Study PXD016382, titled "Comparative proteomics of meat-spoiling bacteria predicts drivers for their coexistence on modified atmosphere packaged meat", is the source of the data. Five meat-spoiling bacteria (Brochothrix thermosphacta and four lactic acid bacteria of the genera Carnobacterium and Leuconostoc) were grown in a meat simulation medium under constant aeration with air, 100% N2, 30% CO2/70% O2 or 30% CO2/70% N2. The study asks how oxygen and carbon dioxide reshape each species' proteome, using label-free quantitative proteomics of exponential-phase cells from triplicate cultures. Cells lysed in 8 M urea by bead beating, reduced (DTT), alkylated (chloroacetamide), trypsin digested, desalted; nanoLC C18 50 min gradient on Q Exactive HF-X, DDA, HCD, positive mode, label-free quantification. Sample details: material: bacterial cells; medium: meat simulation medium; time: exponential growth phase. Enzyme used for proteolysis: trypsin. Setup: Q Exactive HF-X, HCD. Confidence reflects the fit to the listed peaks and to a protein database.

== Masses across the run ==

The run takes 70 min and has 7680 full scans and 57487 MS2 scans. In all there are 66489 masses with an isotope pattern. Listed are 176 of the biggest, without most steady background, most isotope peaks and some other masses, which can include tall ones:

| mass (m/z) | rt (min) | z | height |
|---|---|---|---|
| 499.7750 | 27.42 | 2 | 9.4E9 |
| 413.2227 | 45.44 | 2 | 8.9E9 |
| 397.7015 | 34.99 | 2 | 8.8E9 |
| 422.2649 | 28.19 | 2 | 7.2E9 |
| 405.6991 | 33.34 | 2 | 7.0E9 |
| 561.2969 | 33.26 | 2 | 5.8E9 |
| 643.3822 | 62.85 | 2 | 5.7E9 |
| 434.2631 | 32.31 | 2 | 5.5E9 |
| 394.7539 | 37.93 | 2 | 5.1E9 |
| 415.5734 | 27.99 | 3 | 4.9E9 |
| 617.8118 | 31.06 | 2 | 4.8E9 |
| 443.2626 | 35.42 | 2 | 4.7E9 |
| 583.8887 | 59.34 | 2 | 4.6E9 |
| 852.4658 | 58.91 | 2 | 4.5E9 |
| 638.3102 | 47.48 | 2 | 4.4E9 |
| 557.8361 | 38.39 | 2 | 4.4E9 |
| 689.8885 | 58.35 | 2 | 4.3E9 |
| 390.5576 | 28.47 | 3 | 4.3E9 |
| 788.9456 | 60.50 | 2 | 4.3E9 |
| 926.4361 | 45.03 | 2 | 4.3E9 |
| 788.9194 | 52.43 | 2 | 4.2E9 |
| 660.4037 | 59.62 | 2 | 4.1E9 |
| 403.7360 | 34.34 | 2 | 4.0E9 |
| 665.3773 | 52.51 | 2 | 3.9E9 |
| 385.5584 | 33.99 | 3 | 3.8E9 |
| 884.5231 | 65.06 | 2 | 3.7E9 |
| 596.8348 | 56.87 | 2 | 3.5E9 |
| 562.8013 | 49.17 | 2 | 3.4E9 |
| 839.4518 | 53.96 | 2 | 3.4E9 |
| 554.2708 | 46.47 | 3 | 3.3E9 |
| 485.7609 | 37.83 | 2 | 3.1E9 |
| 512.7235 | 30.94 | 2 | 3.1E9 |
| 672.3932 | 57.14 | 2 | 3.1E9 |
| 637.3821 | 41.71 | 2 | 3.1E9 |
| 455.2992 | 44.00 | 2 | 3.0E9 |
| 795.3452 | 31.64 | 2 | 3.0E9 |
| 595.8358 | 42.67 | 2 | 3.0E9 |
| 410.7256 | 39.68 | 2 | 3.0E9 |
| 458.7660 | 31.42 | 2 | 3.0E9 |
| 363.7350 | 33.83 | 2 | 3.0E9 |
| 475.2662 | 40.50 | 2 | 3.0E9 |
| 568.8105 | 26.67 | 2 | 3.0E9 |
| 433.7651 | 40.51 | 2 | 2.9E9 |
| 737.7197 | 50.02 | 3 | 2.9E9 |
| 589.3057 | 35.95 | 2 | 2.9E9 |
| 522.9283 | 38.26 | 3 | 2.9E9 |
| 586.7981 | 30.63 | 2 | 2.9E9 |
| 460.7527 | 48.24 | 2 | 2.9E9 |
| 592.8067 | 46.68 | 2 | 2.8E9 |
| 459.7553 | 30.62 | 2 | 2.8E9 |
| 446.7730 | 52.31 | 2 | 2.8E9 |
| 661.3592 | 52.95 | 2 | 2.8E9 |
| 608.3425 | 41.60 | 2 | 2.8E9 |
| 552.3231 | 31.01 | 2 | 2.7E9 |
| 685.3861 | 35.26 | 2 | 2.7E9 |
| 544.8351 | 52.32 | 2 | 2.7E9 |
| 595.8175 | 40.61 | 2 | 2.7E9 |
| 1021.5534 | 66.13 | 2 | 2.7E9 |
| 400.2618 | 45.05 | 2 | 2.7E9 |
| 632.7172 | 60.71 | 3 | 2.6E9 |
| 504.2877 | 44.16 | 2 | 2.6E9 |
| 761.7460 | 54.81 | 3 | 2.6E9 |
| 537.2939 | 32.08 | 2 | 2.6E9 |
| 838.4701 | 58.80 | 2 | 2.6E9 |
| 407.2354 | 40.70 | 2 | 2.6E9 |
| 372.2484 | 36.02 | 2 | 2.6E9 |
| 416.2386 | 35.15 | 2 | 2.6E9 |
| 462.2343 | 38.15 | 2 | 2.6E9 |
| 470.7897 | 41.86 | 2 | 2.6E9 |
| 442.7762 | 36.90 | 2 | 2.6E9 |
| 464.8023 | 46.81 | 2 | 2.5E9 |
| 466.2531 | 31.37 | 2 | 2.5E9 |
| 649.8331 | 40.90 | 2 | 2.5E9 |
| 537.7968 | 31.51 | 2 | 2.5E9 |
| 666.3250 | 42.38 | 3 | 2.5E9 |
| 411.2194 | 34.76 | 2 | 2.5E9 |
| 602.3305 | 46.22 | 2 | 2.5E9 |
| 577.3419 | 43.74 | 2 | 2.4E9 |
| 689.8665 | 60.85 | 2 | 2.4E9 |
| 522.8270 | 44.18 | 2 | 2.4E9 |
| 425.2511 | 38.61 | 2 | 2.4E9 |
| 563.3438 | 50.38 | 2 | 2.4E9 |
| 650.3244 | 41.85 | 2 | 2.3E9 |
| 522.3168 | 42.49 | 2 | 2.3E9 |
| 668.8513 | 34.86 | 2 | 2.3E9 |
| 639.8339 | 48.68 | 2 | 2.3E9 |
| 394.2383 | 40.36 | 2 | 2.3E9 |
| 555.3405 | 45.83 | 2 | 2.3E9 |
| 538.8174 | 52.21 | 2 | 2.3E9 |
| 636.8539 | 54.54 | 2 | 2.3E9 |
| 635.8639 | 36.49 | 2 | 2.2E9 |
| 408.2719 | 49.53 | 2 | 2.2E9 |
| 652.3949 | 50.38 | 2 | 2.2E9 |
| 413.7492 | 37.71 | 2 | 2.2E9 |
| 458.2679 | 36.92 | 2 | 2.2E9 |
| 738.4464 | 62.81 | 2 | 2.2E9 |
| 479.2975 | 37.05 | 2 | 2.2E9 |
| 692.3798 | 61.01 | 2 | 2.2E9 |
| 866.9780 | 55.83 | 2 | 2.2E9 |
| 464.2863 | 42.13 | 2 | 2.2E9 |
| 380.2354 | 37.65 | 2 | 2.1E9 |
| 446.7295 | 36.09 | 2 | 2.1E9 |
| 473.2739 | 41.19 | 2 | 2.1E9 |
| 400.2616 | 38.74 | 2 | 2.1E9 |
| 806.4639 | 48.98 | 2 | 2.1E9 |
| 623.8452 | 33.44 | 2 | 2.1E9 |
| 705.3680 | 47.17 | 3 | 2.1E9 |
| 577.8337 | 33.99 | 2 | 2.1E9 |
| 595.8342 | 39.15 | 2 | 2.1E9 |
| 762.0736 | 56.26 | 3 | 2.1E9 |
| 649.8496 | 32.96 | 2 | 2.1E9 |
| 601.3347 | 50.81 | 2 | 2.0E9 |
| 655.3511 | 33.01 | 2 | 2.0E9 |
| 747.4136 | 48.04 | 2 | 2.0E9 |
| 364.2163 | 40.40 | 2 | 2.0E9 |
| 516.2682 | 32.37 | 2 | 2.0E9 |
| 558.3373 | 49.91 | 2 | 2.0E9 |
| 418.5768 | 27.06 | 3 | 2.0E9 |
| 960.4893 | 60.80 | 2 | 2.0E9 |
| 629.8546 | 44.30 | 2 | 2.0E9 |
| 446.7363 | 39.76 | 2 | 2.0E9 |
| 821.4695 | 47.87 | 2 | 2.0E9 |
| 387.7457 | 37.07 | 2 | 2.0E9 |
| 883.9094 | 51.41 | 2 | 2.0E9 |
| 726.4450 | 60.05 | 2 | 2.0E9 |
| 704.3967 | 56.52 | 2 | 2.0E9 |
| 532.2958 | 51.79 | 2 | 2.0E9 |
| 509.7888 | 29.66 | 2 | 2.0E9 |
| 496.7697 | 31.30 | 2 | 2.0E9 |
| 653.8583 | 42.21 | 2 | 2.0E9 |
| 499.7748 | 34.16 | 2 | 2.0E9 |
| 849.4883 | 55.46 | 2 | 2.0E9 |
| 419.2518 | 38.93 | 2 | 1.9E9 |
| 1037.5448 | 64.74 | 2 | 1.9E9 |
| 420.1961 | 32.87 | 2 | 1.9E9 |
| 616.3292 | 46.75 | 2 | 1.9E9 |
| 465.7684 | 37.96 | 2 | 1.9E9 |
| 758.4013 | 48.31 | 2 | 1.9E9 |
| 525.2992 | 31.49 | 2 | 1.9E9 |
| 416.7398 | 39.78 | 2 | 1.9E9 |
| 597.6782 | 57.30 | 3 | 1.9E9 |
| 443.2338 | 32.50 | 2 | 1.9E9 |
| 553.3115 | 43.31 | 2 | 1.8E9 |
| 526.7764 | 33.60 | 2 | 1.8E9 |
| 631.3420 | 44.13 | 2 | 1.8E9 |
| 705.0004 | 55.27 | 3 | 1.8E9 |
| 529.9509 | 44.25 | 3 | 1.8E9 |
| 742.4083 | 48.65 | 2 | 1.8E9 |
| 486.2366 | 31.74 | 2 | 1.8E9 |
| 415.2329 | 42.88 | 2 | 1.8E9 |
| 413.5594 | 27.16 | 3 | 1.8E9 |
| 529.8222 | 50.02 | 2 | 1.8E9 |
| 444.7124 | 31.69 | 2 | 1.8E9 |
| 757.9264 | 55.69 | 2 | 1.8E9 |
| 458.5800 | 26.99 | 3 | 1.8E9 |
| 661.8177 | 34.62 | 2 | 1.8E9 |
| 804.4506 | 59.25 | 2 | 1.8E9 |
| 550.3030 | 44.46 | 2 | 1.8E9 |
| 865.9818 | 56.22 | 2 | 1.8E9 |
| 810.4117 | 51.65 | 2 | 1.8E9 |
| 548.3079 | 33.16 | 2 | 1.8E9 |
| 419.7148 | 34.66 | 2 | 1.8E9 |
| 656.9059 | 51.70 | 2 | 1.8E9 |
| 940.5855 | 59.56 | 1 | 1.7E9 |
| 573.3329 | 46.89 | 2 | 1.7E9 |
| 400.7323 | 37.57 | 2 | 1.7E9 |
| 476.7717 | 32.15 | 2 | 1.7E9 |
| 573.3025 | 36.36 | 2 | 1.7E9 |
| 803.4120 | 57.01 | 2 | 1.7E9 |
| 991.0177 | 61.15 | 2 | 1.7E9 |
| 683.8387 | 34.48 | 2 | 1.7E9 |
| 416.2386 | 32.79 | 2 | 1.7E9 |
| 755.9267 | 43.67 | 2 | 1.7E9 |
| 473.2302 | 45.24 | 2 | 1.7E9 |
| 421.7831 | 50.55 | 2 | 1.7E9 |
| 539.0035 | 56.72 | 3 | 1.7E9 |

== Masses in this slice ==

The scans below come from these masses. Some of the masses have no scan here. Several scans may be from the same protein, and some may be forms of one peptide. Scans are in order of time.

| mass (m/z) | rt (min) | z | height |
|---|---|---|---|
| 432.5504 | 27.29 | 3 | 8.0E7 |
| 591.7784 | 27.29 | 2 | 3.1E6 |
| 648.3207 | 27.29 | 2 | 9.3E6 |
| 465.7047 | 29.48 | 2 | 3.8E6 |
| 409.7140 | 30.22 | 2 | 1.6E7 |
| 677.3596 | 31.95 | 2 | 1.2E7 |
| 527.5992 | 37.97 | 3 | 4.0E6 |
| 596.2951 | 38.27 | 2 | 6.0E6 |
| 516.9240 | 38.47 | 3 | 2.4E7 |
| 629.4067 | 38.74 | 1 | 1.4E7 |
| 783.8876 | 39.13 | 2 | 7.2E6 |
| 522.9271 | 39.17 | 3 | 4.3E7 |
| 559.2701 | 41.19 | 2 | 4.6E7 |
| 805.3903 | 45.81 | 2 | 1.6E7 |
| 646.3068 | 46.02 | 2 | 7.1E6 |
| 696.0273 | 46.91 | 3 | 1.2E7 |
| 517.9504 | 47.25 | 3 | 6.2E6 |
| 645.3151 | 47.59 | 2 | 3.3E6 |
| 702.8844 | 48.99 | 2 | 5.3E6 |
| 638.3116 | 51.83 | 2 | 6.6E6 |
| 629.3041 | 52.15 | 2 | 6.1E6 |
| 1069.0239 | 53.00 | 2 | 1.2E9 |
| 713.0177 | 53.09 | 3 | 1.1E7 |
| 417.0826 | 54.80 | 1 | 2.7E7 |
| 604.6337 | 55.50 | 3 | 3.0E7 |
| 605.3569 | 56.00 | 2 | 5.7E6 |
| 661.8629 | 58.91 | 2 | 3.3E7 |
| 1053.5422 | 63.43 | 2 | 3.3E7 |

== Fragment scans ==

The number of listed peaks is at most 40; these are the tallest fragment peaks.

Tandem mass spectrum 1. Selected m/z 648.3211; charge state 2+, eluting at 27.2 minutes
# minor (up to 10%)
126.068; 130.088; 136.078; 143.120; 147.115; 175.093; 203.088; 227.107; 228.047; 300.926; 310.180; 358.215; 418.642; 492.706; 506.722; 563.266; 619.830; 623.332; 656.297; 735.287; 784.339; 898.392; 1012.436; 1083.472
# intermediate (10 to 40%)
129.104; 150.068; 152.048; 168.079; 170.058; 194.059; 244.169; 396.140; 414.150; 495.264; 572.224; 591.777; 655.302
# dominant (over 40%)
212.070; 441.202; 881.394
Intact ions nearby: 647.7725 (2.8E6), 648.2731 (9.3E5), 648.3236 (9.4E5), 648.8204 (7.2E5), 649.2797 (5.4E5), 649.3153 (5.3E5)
Proposed peptides: {"IGLNC[Carbamidomethyl]DQHNPK": "confident, 99%"}
Peaks accounted for: 147.12 [y1], 244.17 [y2], 358.22 [y3], 623.33 [y5], 898.39 [y7], 1012.44 [y8], 506.72 [y8²⁺], 563.27 [y9²⁺], 591.78 [y10²⁺], 129.10 [y1-H2O], 130.09 [y1-NH3], 655.30 [b6-H2O], 784.34 [b7-NH3], 143.12 [a2]

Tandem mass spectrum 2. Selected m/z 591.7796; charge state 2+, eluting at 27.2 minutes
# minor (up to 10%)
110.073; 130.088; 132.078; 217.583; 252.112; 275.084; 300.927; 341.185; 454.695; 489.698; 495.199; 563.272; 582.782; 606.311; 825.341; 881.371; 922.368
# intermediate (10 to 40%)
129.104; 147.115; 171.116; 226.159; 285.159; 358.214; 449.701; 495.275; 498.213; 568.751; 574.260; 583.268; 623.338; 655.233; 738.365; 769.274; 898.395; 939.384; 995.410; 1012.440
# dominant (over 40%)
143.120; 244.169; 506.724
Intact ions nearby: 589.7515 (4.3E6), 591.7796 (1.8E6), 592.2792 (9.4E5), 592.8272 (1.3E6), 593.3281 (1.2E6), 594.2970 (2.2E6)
Against scan 1, this peptide measures about 113.08 Da lighter. The two peak together, so the shorter may have broken off the longer in the ion source. The peaks in common include scan 1's y1, y2, y3, y5, y7, y8, y8²⁺ and y9²⁺.
Proposed peptides: {"GLNC[Carbamidomethyl]DQHNPK": "confident, 99%"}
Peaks accounted for: 147.12 [y1], 244.17 [y2], 358.21 [y3], 495.28 [y4], 623.34 [y5], 738.37 [y6], 898.40 [y7], 449.70 [y7²⁺], 1012.44 [y8], 506.72 [y8²⁺], 563.27 [y9²⁺], 171.12 [b2], 285.16 [b3], 825.34 [b7], 939.38 [b8], 129.10 [y1-H2O], 130.09 [y1-NH3], 226.16 [y2-H2O], 341.19 [y3-NH3], 606.31 [y5-NH3], 881.37 [y7-NH3], 995.41 [y8-NH3], 498.21 [y8-NH3²⁺], 922.37 [b8-NH3], 143.12 [a2], 583.27 [precursor-NH3²⁺], 252.11 [int. HN], 275.08 [int. NC[Carbamidomethyl]], 495.20 [int. DQHN], 110.07 [H immonium]

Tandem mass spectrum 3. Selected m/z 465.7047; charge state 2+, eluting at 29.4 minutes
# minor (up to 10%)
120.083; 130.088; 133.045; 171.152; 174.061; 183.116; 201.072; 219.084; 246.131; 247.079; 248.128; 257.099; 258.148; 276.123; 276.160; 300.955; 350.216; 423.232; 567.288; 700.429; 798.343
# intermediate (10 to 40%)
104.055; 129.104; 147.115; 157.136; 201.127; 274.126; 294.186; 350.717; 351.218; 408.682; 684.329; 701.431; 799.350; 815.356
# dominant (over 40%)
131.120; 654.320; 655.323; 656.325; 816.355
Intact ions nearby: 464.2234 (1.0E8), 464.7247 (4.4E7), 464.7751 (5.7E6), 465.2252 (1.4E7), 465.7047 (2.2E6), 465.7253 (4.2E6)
Proposed peptides: {"MDSSTDFK": "confident, 98%"}
Peaks accounted for: 147.12 [y1], 294.19 [y2], 684.33 [y6], 799.35 [y7], 247.08 [b2], 129.10 [y1-H2O], 130.09 [y1-NH3], 219.08 [a2], 104.06 [M immonium], 120.08 [F immonium]

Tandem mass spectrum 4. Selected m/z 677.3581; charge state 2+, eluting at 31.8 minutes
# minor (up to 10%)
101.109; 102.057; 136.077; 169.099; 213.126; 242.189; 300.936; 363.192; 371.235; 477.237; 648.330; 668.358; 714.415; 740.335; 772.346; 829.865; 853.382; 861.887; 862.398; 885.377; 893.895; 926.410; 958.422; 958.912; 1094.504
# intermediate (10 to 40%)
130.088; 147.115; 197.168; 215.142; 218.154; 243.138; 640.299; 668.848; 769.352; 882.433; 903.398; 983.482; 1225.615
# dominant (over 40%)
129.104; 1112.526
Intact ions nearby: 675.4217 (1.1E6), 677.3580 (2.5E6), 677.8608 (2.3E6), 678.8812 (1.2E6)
Proposed peptides: {"KIETLEYNSEK": "confident, 99%"}
Peaks accounted for: 147.12 [y1], 363.19 [y3], 477.24 [y4], 640.30 [y5], 769.35 [y6], 882.43 [y7], 983.48 [y8], 1112.53 [y9], 1225.62 [y10], 242.19 [b2], 371.24 [b3], 714.42 [b6], 129.10 [y1-H2O], 130.09 [y1-NH3], 101.11 [a1], 668.36 [precursor-H2O²⁺], 668.85 [precursor-NH3²⁺], 102.06 [E immonium], 136.08 [Y immonium]

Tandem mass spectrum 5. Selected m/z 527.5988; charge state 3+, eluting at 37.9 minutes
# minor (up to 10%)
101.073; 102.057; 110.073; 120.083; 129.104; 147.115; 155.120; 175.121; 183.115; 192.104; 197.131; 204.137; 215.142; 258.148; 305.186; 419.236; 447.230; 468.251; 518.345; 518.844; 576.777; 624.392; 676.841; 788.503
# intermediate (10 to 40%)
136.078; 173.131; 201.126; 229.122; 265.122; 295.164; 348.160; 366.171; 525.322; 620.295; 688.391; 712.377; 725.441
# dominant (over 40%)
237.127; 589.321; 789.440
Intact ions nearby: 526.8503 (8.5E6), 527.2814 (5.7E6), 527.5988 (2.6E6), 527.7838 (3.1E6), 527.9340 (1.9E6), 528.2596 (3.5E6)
Proposed peptides: unassigned

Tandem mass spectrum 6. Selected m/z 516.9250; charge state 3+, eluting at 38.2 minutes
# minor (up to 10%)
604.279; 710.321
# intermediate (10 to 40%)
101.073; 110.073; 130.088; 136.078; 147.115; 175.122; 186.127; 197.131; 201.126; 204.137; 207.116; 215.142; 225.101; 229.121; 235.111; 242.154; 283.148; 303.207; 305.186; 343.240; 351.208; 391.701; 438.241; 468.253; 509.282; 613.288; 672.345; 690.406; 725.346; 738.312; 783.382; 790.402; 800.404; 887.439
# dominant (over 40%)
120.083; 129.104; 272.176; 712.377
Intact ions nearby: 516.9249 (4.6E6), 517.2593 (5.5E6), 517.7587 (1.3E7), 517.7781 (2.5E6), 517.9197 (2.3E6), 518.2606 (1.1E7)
Proposed peptides: {"VEISSD[Dehydrated]SHPFYTGK": "doubtful, 30%", "VEIS[Dehydrated]SDSHPFYTGK": "doubtful, 20%", "VEISS[Dehydrated]DSHPFYTGK": "doubtful, 20%", "VEISSDS[Dehydrated]HPFYTGK": "doubtful, 20%"}
The site of the modification is ambiguous.
Peaks accounted for, assuming the first: 147.12 [y1], 204.14 [y2], 305.19 [y3], 468.25 [y4], 712.38 [y6], 604.28 [y11²⁺], 725.35 [y13²⁺], 229.12 [b2], 613.29 [b6], 129.10 [y1-H2O], 130.09 [y1-NH3], 186.13 [y2-H2O], 201.13 [a2], 225.10 [int. SH], 110.07 [H immonium], 120.08 [F immonium], 136.08 [Y immonium]

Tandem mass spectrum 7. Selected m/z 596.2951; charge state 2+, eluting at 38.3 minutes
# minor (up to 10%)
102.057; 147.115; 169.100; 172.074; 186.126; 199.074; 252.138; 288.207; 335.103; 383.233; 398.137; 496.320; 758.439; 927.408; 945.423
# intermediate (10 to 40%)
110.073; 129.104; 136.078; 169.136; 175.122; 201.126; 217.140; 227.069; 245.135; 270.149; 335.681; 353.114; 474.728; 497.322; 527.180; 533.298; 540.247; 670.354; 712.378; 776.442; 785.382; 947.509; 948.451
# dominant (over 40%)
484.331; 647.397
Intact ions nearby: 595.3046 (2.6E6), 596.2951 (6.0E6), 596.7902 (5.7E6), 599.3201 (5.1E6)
Proposed peptides: {"EDGNEYPVIR": "confident, 99%"}
Peaks accounted for: 175.12 [y1], 288.21 [y2], 484.33 [y4], 647.40 [y5], 776.44 [y6], 947.51 [y8], 227.07 [b2-H2O], 398.14 [b4-H2O], 527.18 [b5-H2O], 102.06 [a1], 172.07 [int. GN], 136.08 [Y immonium]

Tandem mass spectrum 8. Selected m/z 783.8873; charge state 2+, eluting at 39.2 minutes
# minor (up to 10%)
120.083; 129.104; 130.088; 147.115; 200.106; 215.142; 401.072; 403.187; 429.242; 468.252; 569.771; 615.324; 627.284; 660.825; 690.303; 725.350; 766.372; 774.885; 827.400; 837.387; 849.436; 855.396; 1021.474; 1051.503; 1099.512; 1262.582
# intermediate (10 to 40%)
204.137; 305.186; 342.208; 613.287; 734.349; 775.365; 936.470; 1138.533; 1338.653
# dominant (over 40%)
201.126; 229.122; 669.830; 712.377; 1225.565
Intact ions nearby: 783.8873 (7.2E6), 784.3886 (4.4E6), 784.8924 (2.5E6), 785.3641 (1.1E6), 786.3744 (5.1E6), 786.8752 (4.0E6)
Proposed peptides: {"VEISSDSHPFYTGK": "confident, 99%"}
Peaks accounted for: 147.12 [y1], 204.14 [y2], 305.19 [y3], 468.25 [y4], 615.32 [y5], 712.38 [y6], 849.44 [y7], 936.47 [y8], 1051.50 [y9], 1138.53 [y10], 569.77 [y10²⁺], 1225.57 [y11], 613.29 [y11²⁺], 1338.65 [y12], 669.83 [y12²⁺], 734.35 [y13²⁺], 229.12 [b2], 342.21 [b3], 429.24 [b4], 855.40 [b8], 1099.51 [b10], 1262.58 [b11], 129.10 [y1-H2O], 130.09 [y1-NH3], 660.83 [y12-H2O²⁺], 725.35 [y13-H2O²⁺], 837.39 [b8-H2O], 201.13 [a2], 827.40 [a8], 774.89 [precursor-H2O²⁺], 403.19 [int. ISSD], 120.08 [F immonium]

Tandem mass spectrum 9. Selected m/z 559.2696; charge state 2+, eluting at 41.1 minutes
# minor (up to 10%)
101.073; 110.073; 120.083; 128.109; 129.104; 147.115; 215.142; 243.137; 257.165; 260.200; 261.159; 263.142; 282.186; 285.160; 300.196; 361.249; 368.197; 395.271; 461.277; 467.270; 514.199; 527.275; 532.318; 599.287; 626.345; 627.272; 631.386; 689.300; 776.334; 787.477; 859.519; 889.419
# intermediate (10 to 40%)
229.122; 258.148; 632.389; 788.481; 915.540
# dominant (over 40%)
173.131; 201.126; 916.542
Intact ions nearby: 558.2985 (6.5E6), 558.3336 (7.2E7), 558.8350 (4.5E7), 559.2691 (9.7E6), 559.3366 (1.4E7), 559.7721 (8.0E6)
Compared with scan 8, the neutral mass is about 449.24 Da lighter. The peaks in common include that scan's b2. Shifted by that mass: scan 8's y6 to 263.14 (y2 here), y10 to 689.30 (y6 here), y11 to 776.33 (y7 here), y12 to 889.42 (y8 here).
Proposed peptides: {"VEISSDSHPF": "leaning, 80%", "none of these": "doubtful, 20%"}
Peaks accounted for: 263.14 [y2], 689.30 [y6], 776.33 [y7], 889.42 [y8], 229.12 [b2], 201.13 [a2], 110.07 [H immonium], 120.08 [F immonium]

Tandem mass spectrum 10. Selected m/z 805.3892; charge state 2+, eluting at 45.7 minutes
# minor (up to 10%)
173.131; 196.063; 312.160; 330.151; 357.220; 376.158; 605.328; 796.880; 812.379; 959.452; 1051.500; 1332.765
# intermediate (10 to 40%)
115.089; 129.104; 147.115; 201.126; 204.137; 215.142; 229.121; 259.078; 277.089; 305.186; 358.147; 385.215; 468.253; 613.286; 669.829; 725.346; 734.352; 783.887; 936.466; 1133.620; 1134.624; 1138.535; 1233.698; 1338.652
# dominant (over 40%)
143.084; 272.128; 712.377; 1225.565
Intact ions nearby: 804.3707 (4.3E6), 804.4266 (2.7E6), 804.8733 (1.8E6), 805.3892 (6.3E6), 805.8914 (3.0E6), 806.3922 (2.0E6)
Relative to scan 8, this peptide measures about 43.00 Da heavier. The peaks in common include that scan's y8, y9, y10, y11, y11²⁺, y12, y12²⁺ and y13²⁺. Shifted by that mass: scan 8's b2 to 272.13, b3 to 385.22.
Proposed peptides: {"[Carbamyl]-VEISSDSHPFYTGK": "fairly confident, 85%", "none of these": "doubtful, 15%"}
Peaks accounted for: 147.12 [y1], 204.14 [y2], 305.19 [y3], 468.25 [y4], 712.38 [y6], 936.47 [y8], 1051.50 [y9], 1138.54 [y10], 1225.57 [y11], 613.29 [y11²⁺], 1338.65 [y12], 669.83 [y12²⁺], 734.35 [y13²⁺], 143.08 [b1], 272.13 [b2], 385.22 [b3], 129.10 [y1-H2O], 725.35 [y13-H2O²⁺], 115.09 [a1], 357.22 [a3], 796.88 [precursor-NH3²⁺], 173.13 [int. IS-CO], 201.13 [int. IS]

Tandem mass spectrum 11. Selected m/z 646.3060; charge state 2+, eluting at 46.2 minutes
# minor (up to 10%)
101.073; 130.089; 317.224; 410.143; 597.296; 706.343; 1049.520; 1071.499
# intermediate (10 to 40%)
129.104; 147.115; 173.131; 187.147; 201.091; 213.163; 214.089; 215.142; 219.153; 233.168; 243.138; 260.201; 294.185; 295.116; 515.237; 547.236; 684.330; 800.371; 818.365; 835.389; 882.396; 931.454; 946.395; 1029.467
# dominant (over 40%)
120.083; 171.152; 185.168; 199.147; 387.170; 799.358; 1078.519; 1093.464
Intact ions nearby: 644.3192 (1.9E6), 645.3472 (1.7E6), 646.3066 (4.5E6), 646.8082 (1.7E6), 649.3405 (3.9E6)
Against scan 3, this peptide measures about 361.20 Da heavier. Shared peaks include scan 3's y1, y2, y6 and y7.
Proposed peptides: {"VVFM[Oxidation]DSSTDFK": "confident, 99%"}
Peaks accounted for: 147.12 [y1], 294.19 [y2], 597.30 [y5], 684.33 [y6], 799.36 [y7], 946.40 [y8], 1093.46 [y9], 547.24 [y9²⁺], 199.15 [b2], 129.10 [y1-H2O], 130.09 [y1-NH3], 882.40 [y8-CH4SO], 1029.47 [y9-CH4SO], 515.24 [y9-CH4SO²⁺], 171.15 [a2], 295.12 [int. FM[Oxidation]], 410.14 [int. FM[Oxidation]D], 120.08 [F immonium]

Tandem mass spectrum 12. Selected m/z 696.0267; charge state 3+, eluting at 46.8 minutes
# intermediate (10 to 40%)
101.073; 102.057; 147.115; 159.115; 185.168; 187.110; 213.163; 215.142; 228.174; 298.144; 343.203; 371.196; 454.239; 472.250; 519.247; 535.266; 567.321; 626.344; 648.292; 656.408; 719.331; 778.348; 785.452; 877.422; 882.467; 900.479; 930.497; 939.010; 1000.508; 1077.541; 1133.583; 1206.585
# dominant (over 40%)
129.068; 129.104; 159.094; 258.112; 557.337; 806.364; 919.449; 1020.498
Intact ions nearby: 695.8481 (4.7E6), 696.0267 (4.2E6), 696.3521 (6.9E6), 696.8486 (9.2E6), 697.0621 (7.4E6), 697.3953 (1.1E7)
Proposed peptides: unknown

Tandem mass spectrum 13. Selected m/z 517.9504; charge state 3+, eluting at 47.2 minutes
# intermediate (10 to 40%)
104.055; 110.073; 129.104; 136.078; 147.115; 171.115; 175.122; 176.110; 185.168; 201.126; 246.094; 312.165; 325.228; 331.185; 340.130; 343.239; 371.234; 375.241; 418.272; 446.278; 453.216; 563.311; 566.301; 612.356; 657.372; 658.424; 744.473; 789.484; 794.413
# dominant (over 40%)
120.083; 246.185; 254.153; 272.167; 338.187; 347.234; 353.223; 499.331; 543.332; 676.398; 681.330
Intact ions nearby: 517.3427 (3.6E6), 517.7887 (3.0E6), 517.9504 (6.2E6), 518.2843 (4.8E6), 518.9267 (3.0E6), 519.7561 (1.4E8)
Proposed peptides: {"DSHIIDITNPALSR": "confident, 99%"}
Peaks accounted for: 175.12 [y1], 375.24 [y3], 446.28 [y4], 543.33 [y5], 272.17 [y5²⁺], 657.37 [y6], 340.13 [b3], 453.22 [b4], 566.30 [b5], 681.33 [b6], 794.41 [b7], 338.19 [int. SHI], 110.07 [H immonium]
Probably co-isolated: GGMIISLSEK, 2+, precursor 517.79. Ions: 147.12 [y1], 246.09 [b3], 563.31 [y5], 676.40 [y6], 789.48 [y7]

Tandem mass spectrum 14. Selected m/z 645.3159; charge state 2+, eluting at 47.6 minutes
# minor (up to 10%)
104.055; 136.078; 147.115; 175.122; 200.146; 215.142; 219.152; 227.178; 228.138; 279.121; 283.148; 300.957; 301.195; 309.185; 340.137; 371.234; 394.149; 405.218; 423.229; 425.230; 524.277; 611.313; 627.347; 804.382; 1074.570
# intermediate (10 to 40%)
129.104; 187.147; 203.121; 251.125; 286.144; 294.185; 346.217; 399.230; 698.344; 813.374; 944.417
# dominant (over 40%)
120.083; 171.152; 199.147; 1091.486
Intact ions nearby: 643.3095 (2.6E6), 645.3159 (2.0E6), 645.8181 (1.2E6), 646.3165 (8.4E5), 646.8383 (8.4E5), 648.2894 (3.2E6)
Proposed peptides: no reliable match

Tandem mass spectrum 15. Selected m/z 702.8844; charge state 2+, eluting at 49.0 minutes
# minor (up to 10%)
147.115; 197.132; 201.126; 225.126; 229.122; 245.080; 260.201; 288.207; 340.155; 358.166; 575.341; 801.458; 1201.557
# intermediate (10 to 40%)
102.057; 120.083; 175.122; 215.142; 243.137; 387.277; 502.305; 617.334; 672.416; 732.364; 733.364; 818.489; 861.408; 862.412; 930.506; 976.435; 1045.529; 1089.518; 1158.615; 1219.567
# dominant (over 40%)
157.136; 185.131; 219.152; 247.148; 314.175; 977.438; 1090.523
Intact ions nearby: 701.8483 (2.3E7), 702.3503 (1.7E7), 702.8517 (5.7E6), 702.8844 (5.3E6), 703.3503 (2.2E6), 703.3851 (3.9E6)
Proposed peptides: {"FVIDEEGQNIIK": "confident, 99%"}
Peaks accounted for: 147.12 [y1], 260.20 [y2], 672.42 [y6], 801.46 [y7], 930.51 [y8], 1045.53 [y9], 1158.62 [y10], 247.15 [b2], 219.15 [a2], 340.16 [int. IDE-H2O], 358.17 [int. IDE], 102.06 [E immonium], 120.08 [F immonium]
Probably co-isolated: ALELDEDDDVLR, 2+, precursor 701.85. Ions: 175.12 [y1], 185.13 [b2], 288.21 [y2], 314.18 [b3], 387.28 [y3], 502.31 [y4], 617.33 [y5], 732.36 [y6], 861.41 [y7], 976.44 [y8], 1089.52 [y9]

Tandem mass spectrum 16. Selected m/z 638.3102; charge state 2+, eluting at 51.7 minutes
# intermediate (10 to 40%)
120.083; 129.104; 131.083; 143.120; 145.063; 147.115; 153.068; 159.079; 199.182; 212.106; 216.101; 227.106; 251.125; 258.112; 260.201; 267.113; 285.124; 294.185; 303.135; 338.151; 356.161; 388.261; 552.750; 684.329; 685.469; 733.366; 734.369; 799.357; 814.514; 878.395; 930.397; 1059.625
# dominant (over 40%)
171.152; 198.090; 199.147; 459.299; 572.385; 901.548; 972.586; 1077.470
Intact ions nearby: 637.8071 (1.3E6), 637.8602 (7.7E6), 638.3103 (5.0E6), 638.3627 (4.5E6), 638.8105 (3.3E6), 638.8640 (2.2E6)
Compared with scan 11, this peptide measures about 15.99 Da lighter. Recurring here: scan 11's b2, y1, y2, y6 and y7. Shifted by that mass: scan 11's y8 to 930.40, y9 to 1077.47.
Proposed peptides: {"VVFMDSSTDFK": "confident, 99%"}
Peaks accounted for: 147.12 [y1], 294.19 [y2], 684.33 [y6], 799.36 [y7], 930.40 [y8], 1077.47 [y9], 199.15 [b2], 129.10 [y1-H2O], 171.15 [a2], 120.08 [F immonium]
Probably co-isolated: GSASASEILAGALK, 2+, precursor 637.86. Ions: 145.06 [b2], 216.10 [b3], 260.20 [y2], 303.14 [b4], 388.26 [y4], 459.30 [y5], 572.39 [y6], 685.47 [y7], 814.51 [y8], 901.55 [y9], 972.59 [y10], 1059.63 [y11]

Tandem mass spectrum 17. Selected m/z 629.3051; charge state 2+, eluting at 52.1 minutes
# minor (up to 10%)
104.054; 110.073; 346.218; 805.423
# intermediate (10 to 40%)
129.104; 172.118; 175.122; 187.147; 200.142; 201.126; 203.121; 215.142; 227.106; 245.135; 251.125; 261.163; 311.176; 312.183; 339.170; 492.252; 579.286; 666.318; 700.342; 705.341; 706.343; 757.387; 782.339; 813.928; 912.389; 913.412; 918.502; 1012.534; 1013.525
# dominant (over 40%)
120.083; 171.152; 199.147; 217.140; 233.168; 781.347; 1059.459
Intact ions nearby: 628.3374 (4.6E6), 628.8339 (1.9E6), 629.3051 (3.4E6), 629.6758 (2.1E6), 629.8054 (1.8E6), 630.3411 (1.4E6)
Proposed peptides: {"VVFMDSSTD[Dehydrated]FK": "tentative, 50%", "VVFMDSST[Dehydrated]DFK": "doubtful, 35%", "none of these": "doubtful, 15%"}
The site of the modification is ambiguous.
Peaks accounted for, assuming the first: 492.25 [y4], 579.29 [y5], 666.32 [y6], 781.35 [y7], 912.39 [y8], 1059.46 [y9], 199.15 [b2], 346.22 [b3], 129.10 [y1-H2O], 171.15 [a2], 104.05 [M immonium], 120.08 [F immonium]

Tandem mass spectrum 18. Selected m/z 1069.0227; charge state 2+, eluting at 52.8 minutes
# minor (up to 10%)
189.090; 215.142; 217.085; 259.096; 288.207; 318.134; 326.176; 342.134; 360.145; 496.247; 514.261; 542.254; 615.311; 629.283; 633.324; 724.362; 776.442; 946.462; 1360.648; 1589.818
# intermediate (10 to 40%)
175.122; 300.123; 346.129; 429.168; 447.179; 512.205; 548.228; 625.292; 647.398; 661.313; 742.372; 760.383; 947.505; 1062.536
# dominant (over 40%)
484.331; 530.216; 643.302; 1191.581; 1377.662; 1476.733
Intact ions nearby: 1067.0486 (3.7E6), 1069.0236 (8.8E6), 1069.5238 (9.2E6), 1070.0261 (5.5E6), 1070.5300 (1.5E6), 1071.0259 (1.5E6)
Compared with scan 7, the neutral mass is about 945.46 Da heavier. The peaks in common include that scan's y1, y2, y4, y5, y6 and y8.
Proposed peptides: {"TSEETIVWEDGNEYPVIR": "confident, 99%"}
Peaks accounted for: 175.12 [y1], 288.21 [y2], 484.33 [y4], 647.40 [y5], 776.44 [y6], 947.51 [y8], 1062.54 [y9], 1191.58 [y10], 1377.66 [y11], 1476.73 [y12], 1589.82 [y13], 189.09 [b2], 318.13 [b3], 447.18 [b4], 548.23 [b5], 661.31 [b6], 760.38 [b7], 946.46 [b8], 1360.65 [y11-NH3], 300.12 [b3-H2O], 429.17 [b4-H2O], 530.22 [b5-H2O], 643.30 [b6-H2O], 742.37 [b7-H2O], 215.14 [int. TI], 217.09 [int. SE], 259.10 [int. EE], 342.13 [int. EET-H2O], 346.13 [int. SEE], 360.15 [int. EET]

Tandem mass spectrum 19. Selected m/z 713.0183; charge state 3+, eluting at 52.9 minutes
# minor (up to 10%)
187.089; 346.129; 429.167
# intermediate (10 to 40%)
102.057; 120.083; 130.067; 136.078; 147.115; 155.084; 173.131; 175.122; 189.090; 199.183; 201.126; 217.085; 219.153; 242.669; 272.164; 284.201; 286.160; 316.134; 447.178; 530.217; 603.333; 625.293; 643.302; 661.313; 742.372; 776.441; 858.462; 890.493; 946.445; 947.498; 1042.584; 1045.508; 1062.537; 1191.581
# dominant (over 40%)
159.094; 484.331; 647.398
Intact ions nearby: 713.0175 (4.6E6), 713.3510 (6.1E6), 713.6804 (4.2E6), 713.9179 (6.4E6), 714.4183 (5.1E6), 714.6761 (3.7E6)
Same neutral mass as scan 18, in a different charge state and at about the same time. Shared peaks include that scan's b4, b6, y1, y4, y5, y6, y9 and y10.
Proposed peptides: {"TSEETIVWEDGNEYPVIR": "confident, 99%"}
Peaks accounted for: 175.12 [y1], 484.33 [y4], 242.67 [y4²⁺], 647.40 [y5], 776.44 [y6], 890.49 [y7], 1062.54 [y9], 1191.58 [y10], 189.09 [b2], 447.18 [b4], 661.31 [b6], 1045.51 [y9-NH3], 429.17 [b4-H2O], 530.22 [b5-H2O], 643.30 [b6-H2O], 742.37 [b7-H2O], 217.09 [int. SE], 286.16 [int. VW], 316.13 [int. WE], 346.13 [int. SEE], 102.06 [E immonium], 136.08 [Y immonium], 159.09 [W immonium]

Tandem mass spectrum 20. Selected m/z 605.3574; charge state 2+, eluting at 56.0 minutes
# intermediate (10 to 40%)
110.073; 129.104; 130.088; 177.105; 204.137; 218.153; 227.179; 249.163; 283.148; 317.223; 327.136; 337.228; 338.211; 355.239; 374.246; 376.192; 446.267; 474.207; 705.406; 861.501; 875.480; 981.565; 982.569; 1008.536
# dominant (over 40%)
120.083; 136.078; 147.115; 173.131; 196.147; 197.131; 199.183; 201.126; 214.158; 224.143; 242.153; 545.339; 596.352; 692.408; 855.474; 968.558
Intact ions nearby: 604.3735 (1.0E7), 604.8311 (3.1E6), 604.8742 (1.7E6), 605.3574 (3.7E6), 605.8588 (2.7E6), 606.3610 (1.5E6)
Proposed peptides: {"QLLYFVEVAK": "confident, 99%"}
Peaks accounted for: 147.12 [y1], 218.15 [y2], 317.22 [y3], 446.27 [y4], 545.34 [y5], 692.41 [y6], 855.47 [y7], 968.56 [y8], 242.15 [b2], 355.24 [b3], 129.10 [y1-H2O], 130.09 [y1-NH3], 201.13 [y2-NH3], 224.14 [b2-H2O], 337.23 [b3-H2O], 338.21 [b3-NH3], 875.48 [b7-H2O], 214.16 [a2], 596.35 [precursor-H2O²⁺], 199.18 [int. LL-CO], 227.18 [int. LL], 376.19 [int. FVE], 120.08 [F immonium], 136.08 [Y immonium]
Probably co-isolated: SIM[Oxidation]GVMSLGIGK, 2+, precursor 604.83. Ions: 204.14 [y2], 374.25 [y4], 705.41 [y7], 861.50 [y9], 1008.54 [y10]

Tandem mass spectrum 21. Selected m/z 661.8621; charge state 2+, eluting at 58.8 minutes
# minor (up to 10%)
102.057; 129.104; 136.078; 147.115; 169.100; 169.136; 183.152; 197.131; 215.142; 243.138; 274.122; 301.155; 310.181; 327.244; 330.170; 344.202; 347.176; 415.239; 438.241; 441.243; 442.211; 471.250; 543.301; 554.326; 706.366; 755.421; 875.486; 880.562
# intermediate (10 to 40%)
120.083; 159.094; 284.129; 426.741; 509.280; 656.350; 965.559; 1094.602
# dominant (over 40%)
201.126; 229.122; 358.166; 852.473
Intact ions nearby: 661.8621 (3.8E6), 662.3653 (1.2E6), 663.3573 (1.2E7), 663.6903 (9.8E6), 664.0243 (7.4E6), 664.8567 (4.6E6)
Proposed peptides: {"DIELPVFAQYK": "confident, 99%"}
Peaks accounted for: 147.12 [y1], 310.18 [y2], 438.24 [y3], 509.28 [y4], 656.35 [y5], 755.42 [y6], 852.47 [y7], 426.74 [y7²⁺], 965.56 [y8], 1094.60 [y9], 229.12 [b2], 358.17 [b3], 471.25 [b4], 129.10 [y1-H2O], 201.13 [a2], 330.17 [a3], 169.14 [int. PV-CO], 197.13 [int. PV], 215.14 [int. IE-CO], 243.14 [int. IE], 344.20 [int. PVF], 347.18 [int. FAQ], 415.24 [int. PVFA], 543.30 [int. PVFAQ], 706.37 [int. PVFAQY], 102.06 [E immonium], 120.08 [F immonium], 136.08 [Y immonium]

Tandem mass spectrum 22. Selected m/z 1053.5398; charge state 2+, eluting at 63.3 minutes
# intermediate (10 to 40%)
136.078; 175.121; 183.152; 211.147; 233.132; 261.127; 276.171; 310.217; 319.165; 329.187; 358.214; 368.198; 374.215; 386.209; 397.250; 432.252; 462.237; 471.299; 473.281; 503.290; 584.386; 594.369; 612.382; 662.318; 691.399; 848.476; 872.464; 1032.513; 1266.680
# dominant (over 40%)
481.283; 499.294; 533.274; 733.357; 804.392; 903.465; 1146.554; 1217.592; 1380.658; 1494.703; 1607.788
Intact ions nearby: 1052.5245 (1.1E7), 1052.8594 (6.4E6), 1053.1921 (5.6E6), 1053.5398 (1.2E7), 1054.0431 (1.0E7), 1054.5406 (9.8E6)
Proposed peptides: {"GIGSALLNYANEVAAEAGETR": "confident, 99%"}
Peaks accounted for: 175.12 [y1], 276.17 [y2], 462.24 [y4], 533.27 [y5], 662.32 [y6], 733.36 [y7], 804.39 [y8], 903.47 [y9], 1032.51 [y10], 1146.55 [y11], 1217.59 [y12], 1380.66 [y13], 1494.70 [y14], 1607.79 [y15], 386.21 [b5], 499.29 [b6], 612.38 [b7], 368.20 [b5-H2O], 481.28 [b6-H2O], 594.37 [b7-H2O], 872.46 [b9-NH3], 358.21 [a5], 471.30 [a6], 584.39 [a7], 329.19 [int. IGSA], 136.08 [Y immonium]

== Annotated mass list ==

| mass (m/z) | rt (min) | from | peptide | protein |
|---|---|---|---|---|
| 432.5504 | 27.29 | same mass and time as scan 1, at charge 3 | IGLNC[Carbamidomethyl]DQHNPK | Acetyltransferase (A0A1D2K5U5) |
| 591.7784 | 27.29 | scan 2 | GLNC[Carbamidomethyl]DQHNPK | Acetyltransferase (A0A1D2K5U5) |
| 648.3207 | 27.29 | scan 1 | IGLNC[Carbamidomethyl]DQHNPK | Acetyltransferase (A0A1D2K5U5) |
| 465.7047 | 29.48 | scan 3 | MDSSTDFK | rpmE2 |
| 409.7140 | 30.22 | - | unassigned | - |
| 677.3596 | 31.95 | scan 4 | KIETLEYNSEK | Regulator of chromosome segregation-like C-terminal domain-containing protein (A0A2X0Q7C4) |
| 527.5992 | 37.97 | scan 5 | unassigned | - |
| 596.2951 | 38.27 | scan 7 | EDGNEYPVIR | rpmE2 |
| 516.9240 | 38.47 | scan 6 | VEISSD[Dehydrated]SHPFYTGK (site uncertain) | rpmE2 |
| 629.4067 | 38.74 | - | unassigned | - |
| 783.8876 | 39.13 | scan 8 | VEISSDSHPFYTGK | rpmE2 |
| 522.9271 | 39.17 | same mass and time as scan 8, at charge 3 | VEISSDSHPFYTGK | rpmE2 |
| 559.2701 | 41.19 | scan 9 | VEISSDSHPF (uncertain) | rpmE2, if the peptide is right |
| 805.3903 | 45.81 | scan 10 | [Carbamyl]-VEISSDSHPFYTGK | rpmE2 |
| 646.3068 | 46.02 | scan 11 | VVFM[Oxidation]DSSTDFK | rpmE2 |
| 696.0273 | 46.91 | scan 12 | unassigned | - |
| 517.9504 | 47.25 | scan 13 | DSHIIDITNPALSR | gltC |
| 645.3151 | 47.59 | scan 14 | unassigned | - |
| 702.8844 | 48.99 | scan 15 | FVIDEEGQNIIK | Regulator of chromosome segregation-like C-terminal domain-containing protein (A0A2X0Q7C4) |
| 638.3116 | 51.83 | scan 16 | VVFMDSSTDFK | rpmE2 |
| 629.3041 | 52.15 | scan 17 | VVFMDSSTD[Dehydrated]FK (site uncertain) | rpmE2 |
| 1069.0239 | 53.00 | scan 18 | TSEETIVWEDGNEYPVIR | rpmE2 |
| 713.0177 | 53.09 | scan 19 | TSEETIVWEDGNEYPVIR | rpmE2 |
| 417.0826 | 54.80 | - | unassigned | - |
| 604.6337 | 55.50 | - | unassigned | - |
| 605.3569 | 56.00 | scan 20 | QLLYFVEVAK | gltC |
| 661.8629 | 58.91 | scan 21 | DIELPVFAQYK | Acetyltransferase (A0A1D2K5U5) |
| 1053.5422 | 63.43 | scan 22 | GIGSALLNYANEVAAEAGETR | Acetyltransferase (A0A1D2K5U5) |

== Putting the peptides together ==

- Scans 1, 2, 21 and 22: 4 peptides of Acetyltransferase (BTBSAS_190029, A0A1D2K5U5). These scans cover residues 23-33 and 127-158 of its 194 residues.
- Scans 3, 6, 7, 8, 10, 11, 16, 17, 18 and 19: 5 peptides of Large ribosomal subunit protein bL31B (rpmE2, A0A1D2LJ72). These scans cover residues 12-22 and 30-61 of its 81 residues. Scan 9 may belong here too.
- Scans 4 and 15: 2 peptides of Regulator of chromosome segregation-like C-terminal domain-containing protein (BTBSAS_310001, A0A2X0Q7C4). These scans cover residues 40-51 and 120-130 of its 151 residues.
- Scans 13 and 20: 2 peptides of LysR family transcriptional regulator (gltC, A0A1D2KXY6). These scans cover residues 5-14 and 253-266 of its 301 residues.